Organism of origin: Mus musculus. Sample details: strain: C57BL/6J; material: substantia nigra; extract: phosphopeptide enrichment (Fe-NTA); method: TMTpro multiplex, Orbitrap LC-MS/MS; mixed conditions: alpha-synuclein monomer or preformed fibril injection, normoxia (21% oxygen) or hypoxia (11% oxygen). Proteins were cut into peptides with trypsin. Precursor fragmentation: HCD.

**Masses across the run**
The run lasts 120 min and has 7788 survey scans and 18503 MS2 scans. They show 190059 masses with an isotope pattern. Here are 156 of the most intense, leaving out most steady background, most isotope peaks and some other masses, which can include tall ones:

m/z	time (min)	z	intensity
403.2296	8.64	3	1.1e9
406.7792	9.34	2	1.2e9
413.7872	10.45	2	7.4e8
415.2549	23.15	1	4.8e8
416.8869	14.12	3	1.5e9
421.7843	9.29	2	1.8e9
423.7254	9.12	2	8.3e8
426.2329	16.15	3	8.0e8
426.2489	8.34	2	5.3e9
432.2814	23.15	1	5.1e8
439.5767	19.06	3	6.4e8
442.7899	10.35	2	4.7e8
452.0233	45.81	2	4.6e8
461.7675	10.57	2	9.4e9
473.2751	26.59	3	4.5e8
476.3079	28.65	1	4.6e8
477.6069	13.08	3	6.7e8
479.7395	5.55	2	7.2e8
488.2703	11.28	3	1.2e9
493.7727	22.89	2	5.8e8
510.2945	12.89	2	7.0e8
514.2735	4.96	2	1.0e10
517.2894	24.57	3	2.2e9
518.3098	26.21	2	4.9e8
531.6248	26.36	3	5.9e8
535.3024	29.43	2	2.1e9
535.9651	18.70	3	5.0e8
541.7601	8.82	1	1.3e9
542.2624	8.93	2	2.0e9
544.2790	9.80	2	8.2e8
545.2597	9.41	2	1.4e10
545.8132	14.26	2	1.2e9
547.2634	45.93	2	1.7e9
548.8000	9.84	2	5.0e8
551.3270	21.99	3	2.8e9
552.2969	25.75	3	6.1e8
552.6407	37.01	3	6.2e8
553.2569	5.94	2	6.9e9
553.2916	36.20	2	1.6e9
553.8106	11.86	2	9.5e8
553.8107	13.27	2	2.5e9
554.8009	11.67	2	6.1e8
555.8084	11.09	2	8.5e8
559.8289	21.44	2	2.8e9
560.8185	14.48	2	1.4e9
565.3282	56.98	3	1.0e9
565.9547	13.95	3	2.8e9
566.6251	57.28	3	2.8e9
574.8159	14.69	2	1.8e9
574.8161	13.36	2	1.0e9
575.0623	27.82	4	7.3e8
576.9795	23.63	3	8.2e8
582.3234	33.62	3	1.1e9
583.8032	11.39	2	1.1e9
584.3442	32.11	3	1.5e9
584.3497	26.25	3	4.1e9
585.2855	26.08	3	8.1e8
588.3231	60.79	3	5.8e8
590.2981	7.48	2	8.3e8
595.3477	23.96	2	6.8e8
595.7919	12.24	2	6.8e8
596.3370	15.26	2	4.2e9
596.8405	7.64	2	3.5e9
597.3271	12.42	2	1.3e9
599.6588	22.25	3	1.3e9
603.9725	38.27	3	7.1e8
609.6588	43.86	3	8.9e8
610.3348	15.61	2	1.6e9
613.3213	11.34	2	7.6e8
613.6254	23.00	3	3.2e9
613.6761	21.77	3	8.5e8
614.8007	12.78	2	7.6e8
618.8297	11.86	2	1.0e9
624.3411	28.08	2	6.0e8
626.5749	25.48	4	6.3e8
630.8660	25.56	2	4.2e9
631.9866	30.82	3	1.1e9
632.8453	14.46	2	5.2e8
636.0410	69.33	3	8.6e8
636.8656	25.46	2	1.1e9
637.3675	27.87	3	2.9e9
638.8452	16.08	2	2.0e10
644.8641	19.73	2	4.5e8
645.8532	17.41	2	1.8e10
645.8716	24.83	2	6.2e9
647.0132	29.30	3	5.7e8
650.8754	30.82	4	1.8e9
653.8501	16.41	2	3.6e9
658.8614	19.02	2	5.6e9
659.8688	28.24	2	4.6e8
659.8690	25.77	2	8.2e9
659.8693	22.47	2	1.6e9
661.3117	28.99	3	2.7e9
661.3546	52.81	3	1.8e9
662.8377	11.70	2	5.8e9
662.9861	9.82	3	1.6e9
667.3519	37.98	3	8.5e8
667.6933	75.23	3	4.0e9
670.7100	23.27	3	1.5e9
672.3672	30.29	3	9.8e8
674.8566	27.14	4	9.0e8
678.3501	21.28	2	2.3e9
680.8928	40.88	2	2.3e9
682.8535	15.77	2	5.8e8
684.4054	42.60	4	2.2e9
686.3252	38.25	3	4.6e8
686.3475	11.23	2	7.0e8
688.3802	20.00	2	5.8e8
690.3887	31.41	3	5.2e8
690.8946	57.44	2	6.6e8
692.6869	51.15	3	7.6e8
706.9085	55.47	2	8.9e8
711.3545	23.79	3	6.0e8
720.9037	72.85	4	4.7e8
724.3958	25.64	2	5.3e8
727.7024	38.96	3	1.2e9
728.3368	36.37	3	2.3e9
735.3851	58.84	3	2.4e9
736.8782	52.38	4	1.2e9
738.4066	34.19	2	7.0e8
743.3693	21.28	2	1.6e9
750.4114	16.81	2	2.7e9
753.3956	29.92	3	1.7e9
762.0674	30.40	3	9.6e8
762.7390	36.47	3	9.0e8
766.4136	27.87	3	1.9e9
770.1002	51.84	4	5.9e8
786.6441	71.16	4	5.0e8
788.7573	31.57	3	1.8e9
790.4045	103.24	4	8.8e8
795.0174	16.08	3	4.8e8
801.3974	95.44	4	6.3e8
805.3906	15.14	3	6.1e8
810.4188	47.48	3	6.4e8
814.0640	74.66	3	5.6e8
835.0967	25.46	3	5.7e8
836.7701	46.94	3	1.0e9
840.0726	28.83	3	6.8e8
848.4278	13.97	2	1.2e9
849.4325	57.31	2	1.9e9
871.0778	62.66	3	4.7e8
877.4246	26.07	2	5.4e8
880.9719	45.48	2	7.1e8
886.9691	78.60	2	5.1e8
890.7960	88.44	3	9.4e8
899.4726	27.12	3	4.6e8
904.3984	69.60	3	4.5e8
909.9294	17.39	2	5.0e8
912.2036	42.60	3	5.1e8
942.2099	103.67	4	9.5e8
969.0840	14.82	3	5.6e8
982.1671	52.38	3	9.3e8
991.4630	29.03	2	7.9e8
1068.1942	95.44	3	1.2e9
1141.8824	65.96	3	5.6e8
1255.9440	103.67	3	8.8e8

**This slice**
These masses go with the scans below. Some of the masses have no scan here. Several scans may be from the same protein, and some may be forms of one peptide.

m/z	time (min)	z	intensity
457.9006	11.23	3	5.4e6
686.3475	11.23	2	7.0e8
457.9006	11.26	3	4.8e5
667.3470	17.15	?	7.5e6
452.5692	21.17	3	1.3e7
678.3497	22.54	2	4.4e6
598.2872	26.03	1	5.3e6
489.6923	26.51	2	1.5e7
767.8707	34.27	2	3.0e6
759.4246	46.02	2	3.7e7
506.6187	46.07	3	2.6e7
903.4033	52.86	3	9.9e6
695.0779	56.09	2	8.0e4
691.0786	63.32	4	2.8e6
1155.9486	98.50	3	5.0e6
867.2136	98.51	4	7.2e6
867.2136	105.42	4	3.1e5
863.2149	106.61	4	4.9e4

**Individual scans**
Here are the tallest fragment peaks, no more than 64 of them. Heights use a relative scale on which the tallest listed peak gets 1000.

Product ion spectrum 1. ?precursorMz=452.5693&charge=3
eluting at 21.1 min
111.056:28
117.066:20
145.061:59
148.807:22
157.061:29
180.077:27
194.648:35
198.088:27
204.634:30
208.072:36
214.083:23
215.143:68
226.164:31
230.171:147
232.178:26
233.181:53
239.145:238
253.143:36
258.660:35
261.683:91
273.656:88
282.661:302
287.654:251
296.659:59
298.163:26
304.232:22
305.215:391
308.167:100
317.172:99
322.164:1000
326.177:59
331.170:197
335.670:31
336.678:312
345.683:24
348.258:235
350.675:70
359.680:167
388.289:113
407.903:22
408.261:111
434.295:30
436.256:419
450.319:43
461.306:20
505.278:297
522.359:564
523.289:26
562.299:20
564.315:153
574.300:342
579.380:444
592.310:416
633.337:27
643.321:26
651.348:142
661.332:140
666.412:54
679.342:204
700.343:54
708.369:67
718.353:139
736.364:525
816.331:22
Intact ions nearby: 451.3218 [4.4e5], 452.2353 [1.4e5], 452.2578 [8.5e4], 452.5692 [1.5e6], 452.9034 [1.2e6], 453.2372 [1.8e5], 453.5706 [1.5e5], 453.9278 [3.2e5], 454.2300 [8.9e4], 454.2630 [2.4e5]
Interpretation: [TMTpro]-MSS[Phospho]SGAK[TMTpro], probability 0.65; else [TMTpro]-MS[Phospho]SSGAK[TMTpro], probability 0.30
The site of the modification is ambiguous.
Source protein: 2',3'-cyclic-nucleotide 3'-phosphodiesterase (Cnp, P16330)
Ion assignments for the leading candidate:
  226.164 y1^2
  261.683 y2^2
  305.215 cleaved tag
  408.261 a1
  434.295 y1-NH3
  436.256 b1
  505.278 b2-H2O
  522.359 y2
  523.289 b2
  579.380 y3
  592.310 b3-H3PO4
  666.412 y4
  679.342 b4-H3PO4
  736.364 b5-H3PO4
  816.331 b5-H2O

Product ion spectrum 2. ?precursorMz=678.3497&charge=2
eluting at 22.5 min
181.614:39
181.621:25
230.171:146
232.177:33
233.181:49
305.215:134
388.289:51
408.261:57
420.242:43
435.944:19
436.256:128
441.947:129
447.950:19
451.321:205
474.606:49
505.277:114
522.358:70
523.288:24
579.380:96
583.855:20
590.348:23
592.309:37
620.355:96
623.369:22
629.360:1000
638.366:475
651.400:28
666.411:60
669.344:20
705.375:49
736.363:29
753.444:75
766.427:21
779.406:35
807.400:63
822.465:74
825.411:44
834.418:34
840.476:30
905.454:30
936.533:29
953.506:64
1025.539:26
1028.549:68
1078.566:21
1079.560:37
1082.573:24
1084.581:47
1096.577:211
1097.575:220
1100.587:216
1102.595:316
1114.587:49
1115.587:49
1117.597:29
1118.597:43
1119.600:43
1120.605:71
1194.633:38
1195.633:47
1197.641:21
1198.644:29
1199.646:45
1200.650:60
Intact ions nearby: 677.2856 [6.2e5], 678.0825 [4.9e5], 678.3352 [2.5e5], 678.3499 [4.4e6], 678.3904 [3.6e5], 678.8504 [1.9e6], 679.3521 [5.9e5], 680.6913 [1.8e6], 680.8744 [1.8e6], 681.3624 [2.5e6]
Interpretation: [TMTpro]-MS[Phospho]SSGAK[TMTpro], probability 0.75; else [TMTpro]-MSS[Phospho]SGAK[TMTpro], probability 0.25
The site of the modification is ambiguous.
Source protein: 2',3'-cyclic-nucleotide 3'-phosphodiesterase (Cnp, P16330)
Ion assignments for the leading candidate:
  305.215 cleaved tag
  408.261 a1
  436.256 b1
  451.321 y1
  505.277 b2-H3PO4
  522.358 y2
  579.380 y3
  592.309 b3-H3PO4
  629.360 precursor-H3PO4^2
  666.411 y4
  669.344 precursor-H2O^2
  736.363 b5-H3PO4
  753.444 y5
  807.400 b6-H3PO4
  822.465 y6-H3PO4

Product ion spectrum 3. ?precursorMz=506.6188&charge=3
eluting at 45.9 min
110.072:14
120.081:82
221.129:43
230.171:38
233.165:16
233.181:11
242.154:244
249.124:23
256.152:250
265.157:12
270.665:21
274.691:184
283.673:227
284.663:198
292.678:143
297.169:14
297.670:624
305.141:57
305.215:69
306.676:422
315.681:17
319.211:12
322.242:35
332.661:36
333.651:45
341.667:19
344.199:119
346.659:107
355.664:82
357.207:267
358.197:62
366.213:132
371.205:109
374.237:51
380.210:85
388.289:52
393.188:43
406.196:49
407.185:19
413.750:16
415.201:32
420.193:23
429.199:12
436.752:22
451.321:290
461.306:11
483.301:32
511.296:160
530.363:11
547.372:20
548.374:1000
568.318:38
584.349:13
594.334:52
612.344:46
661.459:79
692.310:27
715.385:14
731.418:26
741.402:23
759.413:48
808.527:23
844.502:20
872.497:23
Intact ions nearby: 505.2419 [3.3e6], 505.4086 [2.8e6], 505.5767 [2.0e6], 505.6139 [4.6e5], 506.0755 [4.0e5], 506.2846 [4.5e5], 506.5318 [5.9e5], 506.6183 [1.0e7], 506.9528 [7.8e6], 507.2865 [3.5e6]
Interpretation: [TMTpro]-S[Phospho]HTFLPK[TMTpro], probability 0.99
Source protein: 2',3'-cyclic-nucleotide 3'-phosphodiesterase (Cnp, P16330)
Ion assignments:
  110.072 imm H
  120.081 imm F
  221.129 TF-CO internal
  249.124 TF internal
  256.152 b2-H3PO4^2
  274.691 y2^2
  305.141 b2^2
  305.215 cleaved tag
  306.676 b3-H3PO4^2
  346.659 b3-H2O^2
  355.664 b3^2
  380.210 b4-H3PO4^2
  420.193 b4-H2O^2
  429.199 b4^2
  436.752 b5-H3PO4^2
  451.321 y1
  511.296 b2-H3PO4
  530.363 y2-H2O
  548.374 y2
  612.344 b3-H3PO4
  661.459 y3
  692.310 b3-H2O
  759.413 b4-H3PO4
  808.527 y4
  872.497 b5-H3PO4

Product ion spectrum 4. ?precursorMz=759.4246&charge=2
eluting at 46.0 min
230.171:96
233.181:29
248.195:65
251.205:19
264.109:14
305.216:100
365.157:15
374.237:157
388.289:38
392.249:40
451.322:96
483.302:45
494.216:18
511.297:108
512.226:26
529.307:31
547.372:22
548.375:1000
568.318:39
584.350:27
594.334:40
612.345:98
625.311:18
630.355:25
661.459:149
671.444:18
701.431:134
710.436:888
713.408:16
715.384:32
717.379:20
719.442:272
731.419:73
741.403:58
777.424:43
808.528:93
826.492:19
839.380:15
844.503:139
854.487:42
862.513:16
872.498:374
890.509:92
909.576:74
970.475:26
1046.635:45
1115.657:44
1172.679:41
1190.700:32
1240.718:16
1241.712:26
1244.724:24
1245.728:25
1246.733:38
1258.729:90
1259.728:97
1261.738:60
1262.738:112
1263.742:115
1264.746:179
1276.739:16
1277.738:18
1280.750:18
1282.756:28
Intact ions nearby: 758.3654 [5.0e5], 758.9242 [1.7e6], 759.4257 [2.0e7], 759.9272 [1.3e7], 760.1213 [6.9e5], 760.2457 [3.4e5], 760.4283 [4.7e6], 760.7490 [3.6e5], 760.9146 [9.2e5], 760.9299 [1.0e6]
Same neutral mass as scan 3, in a different charge state and at about the same time. Shared peaks include scan 3's y1, y2, y3 and y4.
Interpretation: [TMTpro]-S[Phospho]HTFLPK[TMTpro], probability 0.95
Source protein: 2',3'-cyclic-nucleotide 3'-phosphodiesterase (Cnp, P16330)
Ion assignments:
  305.216 cleaved tag
  451.322 y1
  511.297 b2-H3PO4
  548.375 y2
  612.345 b3-H3PO4
  661.459 y3
  710.436 precursor-H3PO4^2
  808.528 y4
  839.380 b4-H2O
  872.498 b5-H3PO4
  909.576 y5
  970.475 b5
  1046.635 y6

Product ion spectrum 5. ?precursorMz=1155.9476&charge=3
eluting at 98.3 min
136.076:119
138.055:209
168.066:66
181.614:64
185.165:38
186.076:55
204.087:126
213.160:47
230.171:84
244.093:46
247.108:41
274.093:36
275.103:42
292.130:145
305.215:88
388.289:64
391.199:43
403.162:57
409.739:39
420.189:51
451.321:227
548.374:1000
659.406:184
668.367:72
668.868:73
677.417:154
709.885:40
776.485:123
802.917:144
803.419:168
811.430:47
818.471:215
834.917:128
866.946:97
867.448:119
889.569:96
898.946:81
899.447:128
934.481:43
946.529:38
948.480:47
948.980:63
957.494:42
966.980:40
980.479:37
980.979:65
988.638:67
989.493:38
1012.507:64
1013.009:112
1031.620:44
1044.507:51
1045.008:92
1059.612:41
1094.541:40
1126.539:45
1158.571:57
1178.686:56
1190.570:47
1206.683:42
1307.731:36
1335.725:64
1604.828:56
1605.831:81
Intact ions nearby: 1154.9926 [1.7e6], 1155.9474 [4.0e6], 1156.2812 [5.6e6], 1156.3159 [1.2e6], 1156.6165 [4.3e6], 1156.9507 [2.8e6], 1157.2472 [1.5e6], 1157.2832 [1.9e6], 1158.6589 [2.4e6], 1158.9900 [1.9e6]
Interpretation: [TMTpro]-ERLDQLFEM[Oxidation]ADQYQYQVVLVEPK[TMTpro], probability 0.99
Source protein: 2',3'-cyclic-nucleotide 3'-phosphodiesterase (Cnp, P16330)
Ion assignments:
  136.076 imm Y
  185.165 VL-CO internal
  213.160 VL internal
  244.093 DQ internal
  292.130 QY internal
  305.215 cleaved tag
  391.199 YQV internal
  409.739 b4^2
  420.189 QYQ internal
  451.321 y1
  548.374 y2
  659.406 y3-H2O
  668.367 b8^2
  668.868 b8^2 isotope
  677.417 y3
  776.485 y4
  818.471 b4
  834.917 b11^2
  889.569 y5
  898.946 b12^2
  899.447 b12^2 isotope
  946.529 b5
  980.479 b13^2
  980.979 b13^2 isotope
  988.638 y6
  1031.620 a6
  1044.507 b14^2
  1045.008 b14^2 isotope
  1059.612 b6
  1178.686 a7
  1206.683 b7
  1307.731 a8
  1335.725 b8
  1604.828 b11-CH4SO
  1605.831 b11-CH4SO isotope

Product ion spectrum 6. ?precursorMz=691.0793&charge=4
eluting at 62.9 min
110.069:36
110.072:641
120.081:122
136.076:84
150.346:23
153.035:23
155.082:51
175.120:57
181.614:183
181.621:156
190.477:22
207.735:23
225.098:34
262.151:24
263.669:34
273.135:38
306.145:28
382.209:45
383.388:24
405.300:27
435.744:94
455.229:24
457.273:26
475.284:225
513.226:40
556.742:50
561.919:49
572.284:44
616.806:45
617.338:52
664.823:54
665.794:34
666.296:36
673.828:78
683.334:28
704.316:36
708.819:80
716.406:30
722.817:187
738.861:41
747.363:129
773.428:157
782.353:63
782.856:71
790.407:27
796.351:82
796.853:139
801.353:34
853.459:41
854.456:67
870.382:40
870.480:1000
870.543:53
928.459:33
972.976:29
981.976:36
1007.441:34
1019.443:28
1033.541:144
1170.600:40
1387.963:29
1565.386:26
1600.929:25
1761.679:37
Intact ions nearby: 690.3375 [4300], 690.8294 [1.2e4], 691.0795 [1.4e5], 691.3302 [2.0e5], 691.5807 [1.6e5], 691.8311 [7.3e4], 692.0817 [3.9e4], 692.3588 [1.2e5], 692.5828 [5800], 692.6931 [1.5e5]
Interpretation: [TMTpro]-TS[Phospho]PMSHSFANFHYPGVQNLSR, probability 0.80; else [TMTpro]-T[Phospho]SPMSHSFANFHYPGVQNLSR, probability 0.20
The site of the modification is ambiguous.
Source protein: WD repeat-containing protein 47 (Wdr47, Q8CGF6)
Ion assignments for the leading candidate:
  110.072 imm H
  120.081 imm F
  136.076 imm Y
  155.082 PG internal
  175.120 y1
  225.098 SH internal
  262.151 y2
  306.145 SFA internal
  382.209 PGVQ internal
  435.744 y8^2
  475.284 b2-H3PO4
  513.226 b6^2
  556.742 b7^2
  616.806 b9-H3PO4^2
  617.338 y5
  665.794 b9^2
  666.296 b9^2 isotope
  673.828 b10-H3PO4^2
  716.406 y6
  722.817 b10^2
  747.363 b11-H3PO4^2
  773.428 y7
  790.407 b5-H3PO4
  796.351 b11^2
  796.853 b11^2 isotope
  801.353 b4
  853.459 y8-NH3
  870.382 b5-H2O
  870.480 y8
  928.459 y16-H2O^2
  1007.441 b6-H2O
  1033.541 y9
  1170.600 y10

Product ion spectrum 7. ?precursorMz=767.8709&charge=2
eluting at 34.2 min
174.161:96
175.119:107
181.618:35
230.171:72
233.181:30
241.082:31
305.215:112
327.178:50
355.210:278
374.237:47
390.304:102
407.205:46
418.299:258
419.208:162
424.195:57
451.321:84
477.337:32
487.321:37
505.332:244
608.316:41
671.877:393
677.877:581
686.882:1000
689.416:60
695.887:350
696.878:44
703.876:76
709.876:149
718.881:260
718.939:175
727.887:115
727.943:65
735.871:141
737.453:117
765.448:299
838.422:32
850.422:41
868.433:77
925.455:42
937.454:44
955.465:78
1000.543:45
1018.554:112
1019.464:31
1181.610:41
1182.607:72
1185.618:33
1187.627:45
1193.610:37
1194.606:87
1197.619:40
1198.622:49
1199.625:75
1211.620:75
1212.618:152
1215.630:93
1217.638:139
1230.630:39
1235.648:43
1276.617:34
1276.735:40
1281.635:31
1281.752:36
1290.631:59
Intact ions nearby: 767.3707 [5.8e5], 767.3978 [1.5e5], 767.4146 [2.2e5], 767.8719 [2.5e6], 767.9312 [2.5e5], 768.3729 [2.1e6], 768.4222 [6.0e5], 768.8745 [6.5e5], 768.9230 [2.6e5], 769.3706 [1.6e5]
Interpretation: [TMTpro]-LSPYPSS[Phospho]PM[Oxidation]R, probability 0.80; else [TMTpro]-LSPYPS[Phospho]SPM[Oxidation]R, probability 0.15
The site of the modification is ambiguous.
Source protein: WD repeat-containing protein 47 (Wdr47, Q8CGF6)
Ion assignments for the leading candidate:
  175.119 y1
  305.215 cleaved tag
  355.210 y3-CH4SO
  390.304 a1
  418.299 b1
  419.208 y3
  477.337 a2
  487.321 b2-H2O
  505.332 b2
  718.881 precursor-H3PO4^2
  735.871 precursor-CH4SO^2
  737.453 a4
  765.448 b4
  1018.554 b7-H3PO4
  1019.464 y9-H3PO4

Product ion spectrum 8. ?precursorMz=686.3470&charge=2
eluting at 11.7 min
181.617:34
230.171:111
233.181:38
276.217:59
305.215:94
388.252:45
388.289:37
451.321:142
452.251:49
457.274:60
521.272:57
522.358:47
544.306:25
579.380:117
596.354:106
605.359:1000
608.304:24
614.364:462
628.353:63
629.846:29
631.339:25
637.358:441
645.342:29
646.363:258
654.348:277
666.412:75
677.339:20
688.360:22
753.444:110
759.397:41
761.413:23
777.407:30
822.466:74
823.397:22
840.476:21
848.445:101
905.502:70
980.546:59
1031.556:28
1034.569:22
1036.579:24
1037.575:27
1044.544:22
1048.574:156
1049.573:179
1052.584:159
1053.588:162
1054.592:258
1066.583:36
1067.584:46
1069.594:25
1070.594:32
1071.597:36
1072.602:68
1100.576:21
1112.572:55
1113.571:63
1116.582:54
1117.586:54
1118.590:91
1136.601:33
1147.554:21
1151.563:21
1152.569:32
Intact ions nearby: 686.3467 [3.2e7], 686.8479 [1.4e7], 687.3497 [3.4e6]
Interpretation: [TMTpro]-M[Oxidation]S[Phospho]SSGAK[TMTpro], probability 0.98
Source protein: 2',3'-cyclic-nucleotide 3'-phosphodiesterase (Cnp, P16330)
Ion assignments:
  305.215 cleaved tag
  451.321 y1
  452.251 b1
  521.272 b2-H3PO4
  522.358 y2
  579.380 y3
  608.304 b3-H3PO4
  637.358 precursor-H3PO4^2
  654.348 precursor-CH4SO^2
  666.412 y4
  677.339 precursor-H2O^2
  753.444 y5
  822.466 y6-H3PO4
  823.397 b6-H3PO4

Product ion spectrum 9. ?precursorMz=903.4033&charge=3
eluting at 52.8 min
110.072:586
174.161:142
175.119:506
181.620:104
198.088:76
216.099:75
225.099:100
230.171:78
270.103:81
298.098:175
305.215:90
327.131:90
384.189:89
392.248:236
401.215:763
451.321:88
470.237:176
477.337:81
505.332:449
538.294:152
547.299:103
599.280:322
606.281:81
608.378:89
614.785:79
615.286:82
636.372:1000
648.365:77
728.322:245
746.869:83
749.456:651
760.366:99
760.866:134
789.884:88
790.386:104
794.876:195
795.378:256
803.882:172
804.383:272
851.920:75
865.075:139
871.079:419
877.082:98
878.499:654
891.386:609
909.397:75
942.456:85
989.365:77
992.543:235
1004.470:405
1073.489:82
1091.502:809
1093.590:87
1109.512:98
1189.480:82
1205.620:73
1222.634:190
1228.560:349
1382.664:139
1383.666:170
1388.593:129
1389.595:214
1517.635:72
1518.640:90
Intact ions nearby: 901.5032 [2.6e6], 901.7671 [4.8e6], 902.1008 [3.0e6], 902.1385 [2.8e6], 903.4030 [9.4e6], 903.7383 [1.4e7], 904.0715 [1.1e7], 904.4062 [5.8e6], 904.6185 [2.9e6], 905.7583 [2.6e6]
Interpretation: [TMTpro]-SLMLENTEC[Carbamidomethyl]HSIYEES[Phospho]PER, probability 0.99
Source protein: WD repeat-containing protein 47 (Wdr47, Q8CGF6)
Ion assignments:
  110.072 imm H
  175.119 y1
  198.088 NT-H2O internal
  216.099 NT internal
  225.099 HS internal
  270.103 C[Carbamidomethyl]H-CO internal
  298.098 C[Carbamidomethyl]H internal
  305.215 cleaved tag
  384.189 y3-NH3
  392.248 b1
  401.215 y3
  470.237 y4-H3PO4
  477.337 a2
  505.332 b2
  599.280 y5-H3PO4
  608.378 a3
  614.785 y10-H3PO4^2
  615.286 y10-H3PO4^2 isotope
  636.372 b3
  728.322 y6-H3PO4
  749.456 b4
  760.366 b10^2
  760.866 b10^2 isotope
  794.876 b11-H2O^2
  795.378 b11-H2O^2 isotope
  803.882 b11^2
  804.383 b11^2 isotope
  878.499 b5
  891.386 y7-H3PO4
  989.365 y7
  992.543 b6
  1004.470 y8-H3PO4
  1091.502 y9-H3PO4
  1093.590 b7
  1189.480 y9
  1222.634 b8
  1228.560 y10-H3PO4
  1382.664 b9
  1383.666 b9 isotope
  1388.593 y11-H3PO4
  1389.595 y11-H3PO4 isotope
  1517.635 y12-H3PO4
  1518.640 y12-H3PO4 isotope

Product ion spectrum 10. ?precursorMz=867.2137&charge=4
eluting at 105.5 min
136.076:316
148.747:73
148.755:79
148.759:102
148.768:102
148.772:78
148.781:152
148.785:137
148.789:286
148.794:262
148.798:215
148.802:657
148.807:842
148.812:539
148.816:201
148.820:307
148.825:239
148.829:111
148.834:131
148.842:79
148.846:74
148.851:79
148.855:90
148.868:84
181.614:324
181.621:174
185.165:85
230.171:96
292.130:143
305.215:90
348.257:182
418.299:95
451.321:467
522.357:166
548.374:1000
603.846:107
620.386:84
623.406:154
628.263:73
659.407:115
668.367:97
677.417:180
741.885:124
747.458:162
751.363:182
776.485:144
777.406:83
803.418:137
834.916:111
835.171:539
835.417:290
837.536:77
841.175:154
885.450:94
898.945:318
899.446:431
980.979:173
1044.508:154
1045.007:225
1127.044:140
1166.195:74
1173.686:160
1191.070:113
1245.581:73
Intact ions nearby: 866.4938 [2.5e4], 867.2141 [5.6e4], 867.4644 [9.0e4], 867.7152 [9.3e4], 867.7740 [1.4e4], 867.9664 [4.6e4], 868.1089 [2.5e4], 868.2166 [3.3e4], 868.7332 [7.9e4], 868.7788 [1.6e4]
Same neutral mass as scan 5, at another charge, but 7 min later. Recurring here: that scan's b8^2, b11^2, b12^2, b14^2, y1, y2, y3 and y4.
Interpretation: [TMTpro]-ERLDQLFEM[Oxidation]ADQYQYQVVLVEPK[TMTpro], probability 0.99
Source protein: 2',3'-cyclic-nucleotide 3'-phosphodiesterase (Cnp, P16330)
Ion assignments:
  136.076 imm Y
  305.215 cleaved tag
  451.321 y1
  548.374 y2
  603.846 b7^2
  659.407 y3-H2O
  668.367 b8^2
  677.417 y3
  741.885 b9^2
  776.485 y4
  777.406 b10^2
  834.916 b11^2
  898.945 b12^2
  899.446 b12^2 isotope
  1044.508 b14^2
  1045.007 b14^2 isotope

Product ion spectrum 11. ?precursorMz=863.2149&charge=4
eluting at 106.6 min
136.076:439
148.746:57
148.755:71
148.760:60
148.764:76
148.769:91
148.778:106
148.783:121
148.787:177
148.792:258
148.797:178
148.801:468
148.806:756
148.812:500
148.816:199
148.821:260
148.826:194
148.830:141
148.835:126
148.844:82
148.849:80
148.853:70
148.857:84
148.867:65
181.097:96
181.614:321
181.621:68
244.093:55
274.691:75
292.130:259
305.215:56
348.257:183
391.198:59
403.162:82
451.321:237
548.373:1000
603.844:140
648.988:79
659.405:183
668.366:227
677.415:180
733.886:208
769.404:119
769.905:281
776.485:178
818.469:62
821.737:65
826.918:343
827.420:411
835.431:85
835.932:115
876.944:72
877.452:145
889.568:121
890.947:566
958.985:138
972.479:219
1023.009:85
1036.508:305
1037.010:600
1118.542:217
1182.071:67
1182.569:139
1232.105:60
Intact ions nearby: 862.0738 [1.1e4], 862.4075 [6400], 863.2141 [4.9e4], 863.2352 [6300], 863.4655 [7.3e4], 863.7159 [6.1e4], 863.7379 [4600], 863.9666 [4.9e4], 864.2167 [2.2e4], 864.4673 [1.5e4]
Compared with scan 5, the neutral mass is about 15.99 Da lighter. Shared peaks include scan 5's b4, b8^2, y1, y2, y3, y4 and y5. Shifted by that mass, divided by the ion's charge: that scan's b11^2 to 826.918, b12^2 to 890.947, b13^2 to 972.479, b14^2 to 1036.508.
Interpretation: [TMTpro]-ERLDQLFEMADQYQYQVVLVEPK[TMTpro], probability 0.99
Source protein: 2',3'-cyclic-nucleotide 3'-phosphodiesterase (Cnp, P16330)
Ion assignments:
  136.076 imm Y
  274.691 y2^2
  305.215 cleaved tag
  391.198 YQV internal
  451.321 y1
  548.373 y2
  603.844 b7^2
  659.405 y3-H2O
  668.366 b8^2
  677.415 y3
  733.886 b9^2
  769.404 b10^2
  776.485 y4
  818.469 b4
  826.918 b11^2
  827.420 b11^2 isotope
  889.568 y5
  890.947 b12^2
  972.479 b13^2
  1036.508 b14^2
  1037.010 b14^2 isotope
  1182.071 b16^2
  1182.569 b16^2 isotope

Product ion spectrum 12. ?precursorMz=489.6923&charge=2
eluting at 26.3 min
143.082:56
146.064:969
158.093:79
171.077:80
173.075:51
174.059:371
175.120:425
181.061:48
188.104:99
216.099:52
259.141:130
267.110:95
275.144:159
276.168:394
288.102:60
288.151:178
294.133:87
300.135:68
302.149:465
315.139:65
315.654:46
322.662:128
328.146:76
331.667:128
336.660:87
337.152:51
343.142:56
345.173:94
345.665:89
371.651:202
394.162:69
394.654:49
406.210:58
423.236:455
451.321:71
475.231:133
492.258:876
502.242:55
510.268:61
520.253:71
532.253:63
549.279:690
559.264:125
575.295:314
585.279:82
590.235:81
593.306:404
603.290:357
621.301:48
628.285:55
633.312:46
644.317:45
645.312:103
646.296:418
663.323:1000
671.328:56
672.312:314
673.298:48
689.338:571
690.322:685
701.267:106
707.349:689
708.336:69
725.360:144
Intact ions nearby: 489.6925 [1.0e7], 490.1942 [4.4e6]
Interpretation: [Acetyl]-MNTS[Phospho]FTR, probability 0.95; else [Acetyl]-MNT[Phospho]SFTR, probability 0.05
The site of the modification is ambiguous.
Source protein: 2',3'-cyclic-nucleotide 3'-phosphodiesterase (Cnp, P16330)
Ion assignments for the leading candidate:
  146.064 a1
  158.093 y1-NH3
  174.059 b1
  175.120 y1
  259.141 y2-NH3
  276.168 y2
  288.102 b2
  394.162 y6-H2O^2
  394.654 y6-NH3^2
  406.210 y3-NH3
  423.236 y3
  492.258 y4-H3PO4
  590.235 y4
  593.306 y5-H3PO4
  707.349 y6-H3PO4

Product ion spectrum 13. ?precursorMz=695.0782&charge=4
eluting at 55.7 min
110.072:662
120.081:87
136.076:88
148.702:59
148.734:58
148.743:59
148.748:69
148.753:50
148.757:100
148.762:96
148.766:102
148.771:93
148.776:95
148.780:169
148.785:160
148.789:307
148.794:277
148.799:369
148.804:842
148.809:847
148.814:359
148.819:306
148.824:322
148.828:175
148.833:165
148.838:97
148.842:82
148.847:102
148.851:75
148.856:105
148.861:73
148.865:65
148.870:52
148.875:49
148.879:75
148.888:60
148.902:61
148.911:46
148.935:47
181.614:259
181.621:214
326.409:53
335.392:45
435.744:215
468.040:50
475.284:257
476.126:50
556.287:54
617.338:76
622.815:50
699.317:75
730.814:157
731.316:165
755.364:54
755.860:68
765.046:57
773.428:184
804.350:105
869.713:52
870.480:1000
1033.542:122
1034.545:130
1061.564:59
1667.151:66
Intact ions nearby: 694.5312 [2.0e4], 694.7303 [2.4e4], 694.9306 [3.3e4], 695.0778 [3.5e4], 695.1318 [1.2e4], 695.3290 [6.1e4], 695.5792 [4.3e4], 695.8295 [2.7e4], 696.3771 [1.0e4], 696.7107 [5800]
Interpretation: [TMTpro]-TS[Phospho]PM[Oxidation]SHSFANFHYPGVQNLSR, probability 0.70; else [TMTpro]-T[Phospho]SPM[Oxidation]SHSFANFHYPGVQNLSR, probability 0.10; else [TMTpro]-TSPM[Oxidation]S[Phospho]HSFANFHYPGVQNLSR, probability 0.05
The site of the modification is ambiguous.
Source protein: WD repeat-containing protein 47 (Wdr47, Q8CGF6)
Ion assignments for the leading candidate:
  110.072 imm H
  120.081 imm F
  136.076 imm Y
  435.744 y8^2
  475.284 b2-H3PO4
  617.338 y5
  730.814 b10^2
  731.316 b10^2 isotope
  755.364 b11-H3PO4^2
  755.860 b11-H3PO4^2 isotope
  773.428 y7
  804.350 b11^2
  870.480 y8
  1033.542 y9
  1034.545 y9 isotope

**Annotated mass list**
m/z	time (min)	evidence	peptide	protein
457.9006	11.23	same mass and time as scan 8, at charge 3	[TMTpro]-M[Oxidation]S[Phospho]SSGAK[TMTpro]	Cnp
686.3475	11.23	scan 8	[TMTpro]-M[Oxidation]S[Phospho]SSGAK[TMTpro]	Cnp
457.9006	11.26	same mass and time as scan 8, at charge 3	[TMTpro]-M[Oxidation]S[Phospho]SSGAK[TMTpro]	Cnp
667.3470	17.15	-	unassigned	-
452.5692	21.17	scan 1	[TMTpro]-MSS[Phospho]SGAK[TMTpro] (site uncertain)	Cnp
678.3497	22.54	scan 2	[TMTpro]-MS[Phospho]SSGAK[TMTpro] (site uncertain)	Cnp
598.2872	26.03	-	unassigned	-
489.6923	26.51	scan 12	[Acetyl]-MNTS[Phospho]FTR (site uncertain)	Cnp
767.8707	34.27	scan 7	[TMTpro]-LSPYPSS[Phospho]PM[Oxidation]R (site uncertain)	Wdr47
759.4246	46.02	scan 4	[TMTpro]-S[Phospho]HTFLPK[TMTpro]	Cnp
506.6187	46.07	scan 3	[TMTpro]-S[Phospho]HTFLPK[TMTpro]	Cnp
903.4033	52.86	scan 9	[TMTpro]-SLMLENTEC[Carbamidomethyl]HSIYEES[Phospho]PER	Wdr47
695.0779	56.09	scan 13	[TMTpro]-TS[Phospho]PM[Oxidation]SHSFANFHYPGVQNLSR (site uncertain)	Wdr47
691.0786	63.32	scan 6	[TMTpro]-TS[Phospho]PMSHSFANFHYPGVQNLSR (site uncertain)	Wdr47
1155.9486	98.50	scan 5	[TMTpro]-ERLDQLFEM[Oxidation]ADQYQYQVVLVEPK[TMTpro]	Cnp
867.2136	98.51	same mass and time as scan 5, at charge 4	[TMTpro]-ERLDQLFEM[Oxidation]ADQYQYQVVLVEPK[TMTpro]	Cnp
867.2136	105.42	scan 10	[TMTpro]-ERLDQLFEM[Oxidation]ADQYQYQVVLVEPK[TMTpro]	Cnp
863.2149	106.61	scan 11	[TMTpro]-ERLDQLFEMADQYQYQVVLVEPK[TMTpro]	Cnp

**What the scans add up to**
- Scans 1, 2, 3, 4, 5, 8, 10, 11 and 12: 4 peptides of 2',3'-cyclic-nucleotide 3'-phosphodiesterase (Cnp, P16330). These scans cover residues 1-7, 9-15, 21-27 and 128-150 of its 420 residues.
- Scans 6, 7, 9 and 13: 3 peptides of WD repeat-containing protein 47 (Wdr47, Q8CGF6). These scans cover residues 291-300 and 338-377 of its 920 residues.